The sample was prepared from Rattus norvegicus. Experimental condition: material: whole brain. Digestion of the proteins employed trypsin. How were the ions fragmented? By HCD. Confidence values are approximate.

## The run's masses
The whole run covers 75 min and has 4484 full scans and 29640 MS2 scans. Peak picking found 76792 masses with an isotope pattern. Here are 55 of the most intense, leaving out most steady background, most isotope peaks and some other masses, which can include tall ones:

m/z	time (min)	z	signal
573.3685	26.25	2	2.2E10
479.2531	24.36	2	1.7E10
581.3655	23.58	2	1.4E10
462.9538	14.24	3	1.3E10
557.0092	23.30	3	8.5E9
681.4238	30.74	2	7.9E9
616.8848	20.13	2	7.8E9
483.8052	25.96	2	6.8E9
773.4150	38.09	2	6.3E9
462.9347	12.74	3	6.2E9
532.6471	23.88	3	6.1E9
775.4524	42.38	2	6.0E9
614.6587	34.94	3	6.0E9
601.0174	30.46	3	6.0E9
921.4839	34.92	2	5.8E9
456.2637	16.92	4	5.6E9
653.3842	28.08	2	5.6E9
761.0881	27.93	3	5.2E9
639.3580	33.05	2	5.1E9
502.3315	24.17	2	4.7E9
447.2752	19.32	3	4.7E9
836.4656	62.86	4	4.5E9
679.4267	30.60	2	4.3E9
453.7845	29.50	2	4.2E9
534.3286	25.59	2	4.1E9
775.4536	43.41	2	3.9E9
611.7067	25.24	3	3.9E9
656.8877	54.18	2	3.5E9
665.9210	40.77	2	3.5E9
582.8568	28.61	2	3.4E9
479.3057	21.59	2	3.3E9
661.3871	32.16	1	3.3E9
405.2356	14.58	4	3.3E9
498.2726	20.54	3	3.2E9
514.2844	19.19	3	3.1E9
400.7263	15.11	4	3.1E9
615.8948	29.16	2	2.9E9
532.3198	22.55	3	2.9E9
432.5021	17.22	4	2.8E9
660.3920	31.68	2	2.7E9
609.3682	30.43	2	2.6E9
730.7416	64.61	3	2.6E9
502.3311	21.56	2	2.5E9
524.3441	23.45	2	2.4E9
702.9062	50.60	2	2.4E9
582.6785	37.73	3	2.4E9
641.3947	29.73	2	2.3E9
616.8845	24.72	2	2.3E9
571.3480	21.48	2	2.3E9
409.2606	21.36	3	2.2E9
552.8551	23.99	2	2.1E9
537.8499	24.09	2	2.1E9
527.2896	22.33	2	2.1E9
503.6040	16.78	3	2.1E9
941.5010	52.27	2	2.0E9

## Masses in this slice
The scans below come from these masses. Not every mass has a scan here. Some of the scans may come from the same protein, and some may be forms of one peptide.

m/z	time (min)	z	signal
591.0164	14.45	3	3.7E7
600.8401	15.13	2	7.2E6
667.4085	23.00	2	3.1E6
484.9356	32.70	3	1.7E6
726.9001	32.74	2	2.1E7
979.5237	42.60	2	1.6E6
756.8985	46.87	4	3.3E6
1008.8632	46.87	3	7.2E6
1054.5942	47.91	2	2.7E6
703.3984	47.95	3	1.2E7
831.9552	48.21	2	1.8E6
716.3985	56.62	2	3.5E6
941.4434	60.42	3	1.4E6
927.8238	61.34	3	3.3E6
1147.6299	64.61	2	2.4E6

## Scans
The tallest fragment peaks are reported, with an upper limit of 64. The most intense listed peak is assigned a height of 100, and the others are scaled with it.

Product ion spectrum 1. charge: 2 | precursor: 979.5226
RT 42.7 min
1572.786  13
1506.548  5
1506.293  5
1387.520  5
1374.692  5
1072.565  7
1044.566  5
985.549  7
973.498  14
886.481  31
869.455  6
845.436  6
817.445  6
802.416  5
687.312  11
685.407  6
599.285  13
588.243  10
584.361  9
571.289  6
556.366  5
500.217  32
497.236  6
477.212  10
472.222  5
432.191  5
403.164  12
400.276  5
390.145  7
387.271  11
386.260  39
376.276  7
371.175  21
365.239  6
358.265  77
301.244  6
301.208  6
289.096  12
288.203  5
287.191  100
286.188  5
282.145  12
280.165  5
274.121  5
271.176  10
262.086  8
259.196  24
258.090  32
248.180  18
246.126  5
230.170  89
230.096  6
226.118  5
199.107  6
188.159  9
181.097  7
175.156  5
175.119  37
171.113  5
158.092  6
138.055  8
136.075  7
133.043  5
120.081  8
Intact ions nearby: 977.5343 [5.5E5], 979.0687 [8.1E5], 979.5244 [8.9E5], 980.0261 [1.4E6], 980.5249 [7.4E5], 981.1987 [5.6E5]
Fragment matches: 133.043 (Imm-C(cam)) | 158.092 (y1-NH3) | 171.113 (int(PT-CO)) | 175.119 (y1) | 181.097 (int(PT-H2O)) | 199.107 (int(PT)) | 230.096 (int(PC(+57.02)-CO)) | 230.170 (tag ion) | 246.126 (int(C(+57.02)L-CO)) | 258.090 (int(PC(+57.02))) | 259.196 (a1) | 262.086 (int(TC(+57.02))) | 271.176 (y2-NH3) | 274.121 (int(C(+57.02)L)) | 287.191 (b1) | 288.203 (y2) | 289.096 (int(C(+57.02)Q)) | 358.265 (a2) | 371.175 (int(PC(+57.02)L)) | 386.260 (b2) | 387.271 (y3) | 390.145 (int(TC(+57.02)Q)) | 403.164 (int(C(+57.02)LE)) | 500.217 (int(PC(+57.02)LE)) | 556.366 (a4) | 584.361 (b4) | 588.243 (int(PTTC(+57.02)Q)) | 599.285 (int(PC(+57.02)LEV)) | 685.407 (b5) | 687.312 (int(PTTC(+57.02)QV)) | 817.445 (a6) | 845.436 (b6) | 869.455 (y7-NH3) | 886.481 (y7) | 973.498 (b7) | 985.549 (y8) | 1044.566 (a8) | 1072.565 (b8) | 1374.692 (y11) | 1572.786 (y13)
Top candidate: (+229.16)-GVPTTC(+57.02)QVPC(+57.02)LEVLR
Assignment confidence: 0.99
Lower-ranked matches: none
Source protein: Chaperone Ric-8B (Ric8b, Q80ZG0)

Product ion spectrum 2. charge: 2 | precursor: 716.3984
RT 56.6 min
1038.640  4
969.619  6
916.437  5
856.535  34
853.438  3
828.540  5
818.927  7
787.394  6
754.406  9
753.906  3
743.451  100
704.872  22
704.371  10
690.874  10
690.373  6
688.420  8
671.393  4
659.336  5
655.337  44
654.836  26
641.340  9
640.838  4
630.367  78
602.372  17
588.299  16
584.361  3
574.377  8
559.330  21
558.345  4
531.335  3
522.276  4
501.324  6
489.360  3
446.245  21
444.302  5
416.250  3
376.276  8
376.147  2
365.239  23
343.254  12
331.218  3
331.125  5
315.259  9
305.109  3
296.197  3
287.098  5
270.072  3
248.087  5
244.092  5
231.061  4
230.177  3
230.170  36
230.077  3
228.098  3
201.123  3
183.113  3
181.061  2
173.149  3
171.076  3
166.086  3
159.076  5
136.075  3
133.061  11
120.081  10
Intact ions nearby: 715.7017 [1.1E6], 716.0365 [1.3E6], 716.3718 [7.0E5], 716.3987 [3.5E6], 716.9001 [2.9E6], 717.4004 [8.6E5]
Fragment matches: 133.061 (y1) | 159.076 (int(SA)) | 183.113 (int(LS-H2O)) | 201.123 (int(LS)) | 230.077 (y2-H2O) | 230.170 (tag ion) | 231.061 (y2-NH3) | 244.092 (int(AGD)) | 248.087 (y2) | 287.098 (y3-H2O) | 305.109 (y3) | 331.125 (int(SAGD)) | 331.218 (b1) | 376.147 (y4) | 446.245 (b2) | 531.335 (a3) | 559.330 (b3) | 602.372 (a4) | 630.367 (b4) | 743.451 (b5) | 828.540 (a6) | 856.535 (b6) | 969.619 (b7) | 1038.640 (b8-H2O)
Top candidate: (+229.16)-TDLALILSAGDN
Assignment confidence: 0.99
Lower-ranked matches: none
Source protein: Calbindin (Calb1, P07171)

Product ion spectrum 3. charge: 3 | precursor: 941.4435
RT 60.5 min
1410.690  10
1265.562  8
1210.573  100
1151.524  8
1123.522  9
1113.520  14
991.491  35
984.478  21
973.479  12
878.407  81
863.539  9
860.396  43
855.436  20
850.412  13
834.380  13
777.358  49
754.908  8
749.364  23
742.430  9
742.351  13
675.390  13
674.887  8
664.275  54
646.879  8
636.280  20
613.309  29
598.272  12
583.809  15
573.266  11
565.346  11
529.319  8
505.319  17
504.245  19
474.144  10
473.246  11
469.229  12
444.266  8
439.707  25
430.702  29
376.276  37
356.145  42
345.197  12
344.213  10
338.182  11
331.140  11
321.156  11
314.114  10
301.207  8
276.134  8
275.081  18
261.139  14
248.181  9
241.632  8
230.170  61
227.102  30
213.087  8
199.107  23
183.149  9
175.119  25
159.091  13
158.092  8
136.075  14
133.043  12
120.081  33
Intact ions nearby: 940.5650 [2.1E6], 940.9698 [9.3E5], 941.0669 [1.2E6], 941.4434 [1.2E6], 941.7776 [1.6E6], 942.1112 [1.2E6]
Fragment matches: 120.081 (Imm-F) | 133.043 (Imm-C(cam)) | 136.075 (Imm-Y) | 158.092 (y1-NH3) | 175.119 (y1) | 199.107 (int(PE-CO)) | 227.102 (int(PE)) | 230.170 (tag ion) | 275.081 (int(C(+57.02)N)) | 276.134 (int(FQ)) | 321.156 (y2-NH3) | 338.182 (y2) | 344.213 (b1) | 356.145 (int(PEE)) | 469.229 (int(IPEE)) | 504.245 (b2) | 598.272 (int(PEELE)) | 613.309 (y4) | 636.280 (a3) | 664.275 (b3) | 742.351 (y5) | 749.364 (a4) | 777.358 (b4) | 850.412 (a5) | 855.436 (y6) | 860.396 (b5-H2O) | 878.407 (b5) | 973.479 (b6-H2O) | 984.478 (y7) | 991.491 (b6) | 1113.520 (y8) | 1123.522 (a7) | 1151.524 (b7) | 1210.573 (y9) | 1265.562 (b8) | 1410.690 (y11)
Top candidate: (+229.16)-NC(+57.02)C(+57.02)LTLC(+57.02)NFSIPEELEFQYR
Assignment confidence: 0.99
Lower-ranked matches: none
Source protein: Zyg-11 related, cell cycle regulator (Zer1, A0ABK0LLN4)

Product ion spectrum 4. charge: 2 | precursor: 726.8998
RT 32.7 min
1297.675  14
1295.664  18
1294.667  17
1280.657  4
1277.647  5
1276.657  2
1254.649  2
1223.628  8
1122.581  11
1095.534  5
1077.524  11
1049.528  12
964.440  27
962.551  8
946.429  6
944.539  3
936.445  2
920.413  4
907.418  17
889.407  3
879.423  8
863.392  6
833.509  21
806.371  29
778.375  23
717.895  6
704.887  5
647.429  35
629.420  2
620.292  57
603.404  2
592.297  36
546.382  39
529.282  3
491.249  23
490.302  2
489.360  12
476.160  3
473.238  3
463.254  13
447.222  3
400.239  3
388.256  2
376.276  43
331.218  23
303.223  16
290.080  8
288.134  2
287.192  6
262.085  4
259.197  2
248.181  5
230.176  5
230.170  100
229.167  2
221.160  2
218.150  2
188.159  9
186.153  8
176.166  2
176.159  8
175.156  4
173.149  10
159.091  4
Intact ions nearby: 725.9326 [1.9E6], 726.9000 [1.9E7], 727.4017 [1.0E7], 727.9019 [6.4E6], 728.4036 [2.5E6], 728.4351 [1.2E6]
Fragment matches: 159.091 (Imm-W) | 230.170 (tag ion) | 262.085 (int(C(+57.02)E-CO)) | 288.134 (int(WT)) | 290.080 (int(C(+57.02)E)) | 303.223 (a1) | 331.218 (b1) | 376.276 (y1) | 463.254 (a2) | 473.238 (b2-H2O) | 476.160 (int(C(+57.02)EW)) | 489.360 (y2) | 491.249 (b2) | 546.382 (y3) | 592.297 (a3) | 620.292 (b3) | 629.420 (y4-H2O) | 647.429 (y4) | 717.895 (parent-H2O²⁺) | 778.375 (a4) | 806.371 (b4) | 833.509 (y5) | 879.423 (a5) | 889.407 (b5-H2O) | 907.418 (b5) | 936.445 (a6) | 944.539 (y6-H2O) | 946.429 (b6-H2O) | 962.551 (y6) | 964.440 (b6) | 1049.528 (a7) | 1077.524 (b7) | 1122.581 (y7)
Top candidate: (+229.16)-TC(+57.02)EWTGLK(+229.16)
Assignment confidence: 0.99
Lower-ranked matches: none
Source protein: WD repeat-containing protein 82 (Wdr82, M0R565)

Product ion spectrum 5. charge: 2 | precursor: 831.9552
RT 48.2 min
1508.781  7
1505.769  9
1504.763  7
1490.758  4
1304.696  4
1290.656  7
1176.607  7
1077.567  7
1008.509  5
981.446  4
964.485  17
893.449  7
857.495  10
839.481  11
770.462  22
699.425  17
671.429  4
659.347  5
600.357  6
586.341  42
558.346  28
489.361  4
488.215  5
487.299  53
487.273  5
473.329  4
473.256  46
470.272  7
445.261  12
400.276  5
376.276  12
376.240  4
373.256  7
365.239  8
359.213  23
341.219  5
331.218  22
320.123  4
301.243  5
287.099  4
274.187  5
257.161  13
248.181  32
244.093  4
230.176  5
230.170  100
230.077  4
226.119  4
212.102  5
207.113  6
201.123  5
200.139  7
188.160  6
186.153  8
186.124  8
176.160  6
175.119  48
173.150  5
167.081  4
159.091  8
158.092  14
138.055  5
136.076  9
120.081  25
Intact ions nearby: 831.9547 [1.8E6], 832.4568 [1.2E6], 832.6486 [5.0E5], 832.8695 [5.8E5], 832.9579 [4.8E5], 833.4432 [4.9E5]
Fragment matches: 120.081 (Imm-F) | 158.092 (y1-NH3) | 175.119 (y1) | 230.077 (int(DN)) | 230.170 (tag ion) | 257.161 (y2-NH3) | 274.187 (y2) | 287.099 (int(GDN)) | 320.123 (int(FGD)) | 331.218 (a1) | 341.219 (int(NLL)) | 359.213 (b1) | 373.256 (y3) | 445.261 (a2) | 470.272 (y4-NH3) | 473.256 (b2) | 487.299 (y4) | 558.346 (a3) | 586.341 (b3) | 659.347 (y6) | 671.429 (a4) | 699.425 (b4) | 770.462 (b5) | 839.481 (b6-H2O) | 857.495 (b6) | 893.449 (y8) | 964.485 (y9) | 1077.567 (y10) | 1176.607 (b9) | 1290.656 (b10) | 1304.696 (y12)
Top candidate: (+229.16)-ENLLASFGDNVVR
Assignment confidence: 0.99
Lower-ranked matches: none
Source protein: JmjC domain-containing protein 8 (Jmjd8, Q6AY40)

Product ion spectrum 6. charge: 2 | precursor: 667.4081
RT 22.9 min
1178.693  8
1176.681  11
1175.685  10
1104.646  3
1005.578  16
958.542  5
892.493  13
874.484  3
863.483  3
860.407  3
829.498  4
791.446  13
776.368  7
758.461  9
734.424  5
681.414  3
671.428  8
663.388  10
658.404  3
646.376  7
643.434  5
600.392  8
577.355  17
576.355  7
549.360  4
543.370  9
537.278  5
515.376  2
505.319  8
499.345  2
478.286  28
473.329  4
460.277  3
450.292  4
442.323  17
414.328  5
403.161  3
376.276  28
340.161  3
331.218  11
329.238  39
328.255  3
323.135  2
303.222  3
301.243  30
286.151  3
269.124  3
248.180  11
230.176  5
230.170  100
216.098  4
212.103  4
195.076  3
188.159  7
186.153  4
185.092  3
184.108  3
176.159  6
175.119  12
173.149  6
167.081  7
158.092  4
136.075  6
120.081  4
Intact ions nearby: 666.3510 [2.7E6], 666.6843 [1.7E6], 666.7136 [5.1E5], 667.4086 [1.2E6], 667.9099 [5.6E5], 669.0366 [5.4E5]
Fragment matches: 230.170 (tag ion) | 301.243 (a1) | 329.238 (b1) | 376.276 (y1) | 414.328 (a2) | 442.323 (b2) | 505.319 (y2) | 576.355 (y3) | 658.404 (parent-H2O²⁺) | 758.461 (b4) | 829.498 (b5) | 874.484 (y5-H2O) | 892.493 (y5) | 958.542 (b6) | 1005.578 (y6)
Top candidate: (+229.16)-VLRC(+57.02)AEK(+229.16)
Assignment confidence: 0.45
Lower-ranked matches: none
Source protein: ADAM metallopeptidase with thrombospondin type 1 motif, 16 (Adamts16, D3ZLL7), if the peptide is right

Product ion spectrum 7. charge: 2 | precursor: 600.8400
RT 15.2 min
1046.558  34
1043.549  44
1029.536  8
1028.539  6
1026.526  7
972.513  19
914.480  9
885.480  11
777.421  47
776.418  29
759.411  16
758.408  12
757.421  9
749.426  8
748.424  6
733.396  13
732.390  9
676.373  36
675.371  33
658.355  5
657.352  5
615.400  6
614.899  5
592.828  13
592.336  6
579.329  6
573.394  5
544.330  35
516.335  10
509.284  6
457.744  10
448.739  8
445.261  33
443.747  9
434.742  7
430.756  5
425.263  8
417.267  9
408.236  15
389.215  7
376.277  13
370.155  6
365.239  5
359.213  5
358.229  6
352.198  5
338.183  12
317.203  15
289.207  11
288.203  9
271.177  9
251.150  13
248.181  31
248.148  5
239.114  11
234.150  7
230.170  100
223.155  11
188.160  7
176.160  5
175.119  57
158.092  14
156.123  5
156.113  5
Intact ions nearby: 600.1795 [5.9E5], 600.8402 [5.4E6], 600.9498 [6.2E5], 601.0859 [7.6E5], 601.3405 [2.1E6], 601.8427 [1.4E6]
Fragment matches: 158.092 (y1-NH3) | 175.119 (y1) | 230.170 (tag ion) | 271.177 (y2-NH3) | 288.203 (y2) | 289.207 (a1) | 317.203 (b1) | 352.198 (int(THL)) | 370.155 (int(MTH)) | 408.236 (y3-NH3) | 417.267 (a2) | 425.263 (y3) | 445.261 (b2) | 509.284 (y4-NH3) | 516.335 (a3) | 544.330 (b3) | 657.352 (y5) | 675.371 (b4) | 748.424 (a5) | 758.408 (b5-H2O) | 776.418 (b5)
Top candidate: (+229.16)-SQVMTHLR
Assignment confidence: 0.99
Lower-ranked matches: none
Source protein: Amyloid-beta precursor protein (App, P08592)

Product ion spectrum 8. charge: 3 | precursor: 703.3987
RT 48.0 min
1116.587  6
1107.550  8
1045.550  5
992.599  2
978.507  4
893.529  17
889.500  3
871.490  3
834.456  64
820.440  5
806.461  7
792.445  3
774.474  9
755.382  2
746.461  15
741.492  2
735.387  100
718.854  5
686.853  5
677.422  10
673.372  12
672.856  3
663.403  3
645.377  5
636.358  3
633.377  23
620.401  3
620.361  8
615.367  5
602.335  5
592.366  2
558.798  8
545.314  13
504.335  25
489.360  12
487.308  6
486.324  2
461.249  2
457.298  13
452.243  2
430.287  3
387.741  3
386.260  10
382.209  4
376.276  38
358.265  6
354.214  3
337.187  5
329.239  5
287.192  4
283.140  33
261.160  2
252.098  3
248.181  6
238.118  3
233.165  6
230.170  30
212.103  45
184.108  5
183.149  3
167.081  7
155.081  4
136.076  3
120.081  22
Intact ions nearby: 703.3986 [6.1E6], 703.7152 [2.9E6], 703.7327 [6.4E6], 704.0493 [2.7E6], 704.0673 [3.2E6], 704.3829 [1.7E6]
Fragment matches: 120.081 (Imm-F) | 136.076 (Imm-Y) | 184.108 (int(PN-CO)) | 212.103 (int(PN)) | 230.170 (tag ion) | 233.165 (int(FL-CO)) | 261.160 (int(FL)) | 283.140 (int(PNA)) | 287.192 (b1) | 358.265 (a2) | 376.276 (y1) | 382.209 (int(VPNA)) | 386.260 (b2) | 457.298 (b3) | 486.324 (y2-H2O) | 487.308 (y2-NH3) | 504.335 (y2) | 592.366 (a4) | 615.367 (y3-H2O) | 620.361 (b4) | 633.377 (y3) | 735.387 (b5) | 746.461 (y4) | 806.461 (a6) | 834.456 (b6) | 893.529 (y5) | 992.599 (y6) | 1045.550 (b8) | 1116.587 (b9)
Top candidate: (+229.16)-GVAYDVPNAVFLEQK(+229.16)
Assignment confidence: 0.99
Lower-ranked matches: none
Source protein: Lanosterol 14-alpha demethylase (Cyp51a1, Q64654)

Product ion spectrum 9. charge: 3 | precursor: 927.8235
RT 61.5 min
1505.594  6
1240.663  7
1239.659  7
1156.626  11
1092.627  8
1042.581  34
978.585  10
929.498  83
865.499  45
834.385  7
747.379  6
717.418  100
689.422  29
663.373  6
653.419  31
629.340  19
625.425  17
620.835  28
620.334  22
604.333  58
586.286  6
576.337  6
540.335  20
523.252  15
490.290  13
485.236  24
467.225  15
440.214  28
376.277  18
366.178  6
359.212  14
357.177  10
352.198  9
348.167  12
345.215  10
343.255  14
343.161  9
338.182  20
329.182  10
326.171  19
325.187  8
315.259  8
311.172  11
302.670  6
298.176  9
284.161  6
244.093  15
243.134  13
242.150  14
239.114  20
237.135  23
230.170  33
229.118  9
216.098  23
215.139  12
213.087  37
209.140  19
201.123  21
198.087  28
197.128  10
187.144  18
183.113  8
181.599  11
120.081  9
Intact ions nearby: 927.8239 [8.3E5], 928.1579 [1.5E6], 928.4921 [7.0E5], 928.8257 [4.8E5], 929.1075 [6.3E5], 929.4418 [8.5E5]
Fragment matches: 230.170 (tag ion) | 244.093 (int(AGD)) | 311.172 (int(INT-H2O)) | 315.259 (a1) | 325.187 (int(NLP)) | 326.171 (int(LPD)) | 329.182 (int(INT)) | 338.182 (int(THV)) | 343.161 (int(DIN)) | 343.255 (b1) | 348.167 (int(HVE-H2O)) | 352.198 (int(LTH)) | 357.177 (int(DIQ)) | 366.178 (int(HVE)) | 440.214 (int(NLPD)) | 467.225 (y4-H2O) | 485.236 (y4) | 490.290 (b2) | 540.335 (b3-CH4SO) | 576.337 (a3) | 586.286 (y5) | 604.333 (b3) | 653.419 (b4-CH4SO) | 689.422 (a4) | 717.418 (b4) | 865.499 (b6-CH4SO) | 929.498 (b6) | 978.585 (b7-CH4SO) | 1042.581 (b7) | 1092.627 (b8-CH4SO) | 1156.626 (b8) | 1239.659 (b9-H2O) | 1240.663 (b9-H2O isotope)
Top candidate: (+229.16)-LM(+15.99)NLPDINTLEVAGDIQLTHVET
Assignment confidence: 0.90
Lower-ranked matches: none
Source protein: Galectin-5 (Lgals5, P47967)

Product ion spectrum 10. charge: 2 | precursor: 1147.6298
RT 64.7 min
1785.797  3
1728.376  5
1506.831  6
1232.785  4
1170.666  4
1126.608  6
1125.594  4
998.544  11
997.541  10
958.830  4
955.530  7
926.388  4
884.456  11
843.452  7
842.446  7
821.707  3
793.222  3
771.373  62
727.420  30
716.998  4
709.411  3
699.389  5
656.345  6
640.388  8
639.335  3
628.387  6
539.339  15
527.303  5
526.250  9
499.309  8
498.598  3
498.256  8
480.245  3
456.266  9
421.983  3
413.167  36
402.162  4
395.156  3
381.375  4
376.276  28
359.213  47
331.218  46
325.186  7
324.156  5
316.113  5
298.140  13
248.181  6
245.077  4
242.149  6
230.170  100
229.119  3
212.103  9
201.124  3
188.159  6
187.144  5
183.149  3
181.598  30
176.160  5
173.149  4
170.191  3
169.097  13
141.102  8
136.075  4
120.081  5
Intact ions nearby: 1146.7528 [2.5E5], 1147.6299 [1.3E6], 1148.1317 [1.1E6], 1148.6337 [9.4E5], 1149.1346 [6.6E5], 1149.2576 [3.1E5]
Fragment matches: 136.075 (Imm-Y) | 141.102 (int(PA-CO)) | 169.097 (int(PA)) | 201.124 (int(DI-CO)) | 229.119 (int(DI)) | 230.170 (tag ion) | 242.149 (int(LQ)) | 245.077 (int(ED)) | 298.140 (int(PAE)) | 316.113 (int(AED)) | 331.218 (a1) | 359.213 (b1) | 376.276 (y1) | 413.167 (int(PAED)) | 456.266 (b2) | 499.309 (a3) | 526.250 (int(PAEDI)) | 527.303 (b3) | 539.339 (y2) | 639.335 (int(PAEDIL)) | 640.388 (y3) | 656.345 (b4) | 709.411 (y4-H2O) | 727.420 (y4) | 771.373 (b5) | 842.446 (y5) | 843.452 (y5 isotope) | 884.456 (b6) | 955.530 (y6) | 997.541 (b7) | 998.544 (b7 isotope) | 1125.594 (b8)
Top candidate: (+229.16)-EPAEDILQTLLDSTYK(+229.16)
Assignment confidence: 0.99
Lower-ranked matches: none
Source protein: Lanosterol 14-alpha demethylase (Cyp51a1, Q64654)

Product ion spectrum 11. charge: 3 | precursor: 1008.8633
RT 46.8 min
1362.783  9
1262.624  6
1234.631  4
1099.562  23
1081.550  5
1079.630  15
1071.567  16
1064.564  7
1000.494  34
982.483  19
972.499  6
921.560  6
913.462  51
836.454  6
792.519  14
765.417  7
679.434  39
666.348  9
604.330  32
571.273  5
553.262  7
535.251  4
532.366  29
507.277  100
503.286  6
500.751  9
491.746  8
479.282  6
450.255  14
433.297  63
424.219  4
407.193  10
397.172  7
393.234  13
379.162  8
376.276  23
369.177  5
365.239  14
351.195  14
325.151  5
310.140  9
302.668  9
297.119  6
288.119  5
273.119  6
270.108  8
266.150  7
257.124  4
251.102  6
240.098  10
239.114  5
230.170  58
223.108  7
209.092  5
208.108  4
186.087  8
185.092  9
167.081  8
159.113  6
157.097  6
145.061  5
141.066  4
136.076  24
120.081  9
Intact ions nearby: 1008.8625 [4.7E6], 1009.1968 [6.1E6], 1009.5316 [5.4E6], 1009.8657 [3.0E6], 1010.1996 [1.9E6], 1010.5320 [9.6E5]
Fragment matches: 120.081 (Imm-F) | 136.076 (Imm-Y) | 145.061 (int(SG)) | 157.097 (int(VG)) | 167.081 (int(PS-H2O)) | 185.092 (int(PS)) | 186.087 (int(GQ)) | 223.108 (int(YS-CO)) | 230.170 (tag ion) | 251.102 (int(YS)) | 257.124 (int(QQ)) | 270.108 (int(GTE-H2O)) | 273.119 (int(SGQ)) | 288.119 (int(GTE)) | 310.140 (int(PPD)) | 365.239 (a1) | 376.276 (y1) | 393.234 (b1) | 397.172 (int(PPDS)) | 407.193 (int(PPPD)) | 433.297 (y2) | 450.255 (b2) | 479.282 (a3) | 507.277 (b3) | 532.366 (y3) | 571.273 (int(PSVGTE)) | 604.330 (b4) | 679.434 (y4) | 792.519 (y5) | 913.462 (b7) | 921.560 (y6) | 972.499 (a8) | 982.483 (b8-H2O) | 1000.494 (b8) | 1071.567 (a9) | 1079.630 (y8) | 1081.550 (b9-H2O) | 1099.562 (b9) | 1234.631 (a10) | 1262.624 (b10) | 1362.783 (y11)
Top candidate: (+229.16)-YGGPPPDSVYSGQQPSVGTEIFVGK(+229.16)
Assignment confidence: 0.99
Lower-ranked matches: none
Source protein: a variant or close relative of Heterogeneous nuclear ribonucleoprotein Q (Hnrnpr, Q566E4)

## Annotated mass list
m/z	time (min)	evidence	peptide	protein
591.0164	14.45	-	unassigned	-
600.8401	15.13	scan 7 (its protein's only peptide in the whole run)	(+229.16)-SQVMTHLR	App (rests on one peptide)
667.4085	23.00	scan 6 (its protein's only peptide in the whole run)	(+229.16)-VLRC(+57.02)AEK(+229.16) (only a guess)	Adamts16, if the peptide is right (rests on one peptide)
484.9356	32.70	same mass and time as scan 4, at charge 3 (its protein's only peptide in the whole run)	(+229.16)-TC(+57.02)EWTGLK(+229.16)	Wdr82 (rests on one peptide)
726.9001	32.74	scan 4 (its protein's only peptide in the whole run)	(+229.16)-TC(+57.02)EWTGLK(+229.16)	Wdr82 (rests on one peptide)
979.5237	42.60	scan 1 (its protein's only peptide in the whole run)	(+229.16)-GVPTTC(+57.02)QVPC(+57.02)LEVLR	Ric8b (rests on one peptide)
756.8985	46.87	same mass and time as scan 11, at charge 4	(+229.16)-YGGPPPDSVYSGQQPSVGTEIFVGK(+229.16)	a variant or close relative of Hnrnpr
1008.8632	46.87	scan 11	(+229.16)-YGGPPPDSVYSGQQPSVGTEIFVGK(+229.16)	a variant or close relative of Hnrnpr
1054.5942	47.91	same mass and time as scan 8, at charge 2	(+229.16)-GVAYDVPNAVFLEQK(+229.16)	Cyp51a1
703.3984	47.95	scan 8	(+229.16)-GVAYDVPNAVFLEQK(+229.16)	Cyp51a1
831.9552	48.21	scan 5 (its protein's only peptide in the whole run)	(+229.16)-ENLLASFGDNVVR	Jmjd8 (rests on one peptide)
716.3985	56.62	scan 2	(+229.16)-TDLALILSAGDN	Calb1
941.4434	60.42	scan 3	(+229.16)-NC(+57.02)C(+57.02)LTLC(+57.02)NFSIPEELEFQYR	Zer1
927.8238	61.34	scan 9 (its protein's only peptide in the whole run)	(+229.16)-LM(+15.99)NLPDINTLEVAGDIQLTHVET	Lgals5 (rests on one peptide)
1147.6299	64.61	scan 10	(+229.16)-EPAEDILQTLLDSTYK(+229.16)	Cyp51a1

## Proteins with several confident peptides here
- Scans 8 and 10: 2 peptides of Lanosterol 14-alpha demethylase (Cyp51a1, Q64654). These scans cover residues 142-156 and 276-291 of its 503 residues.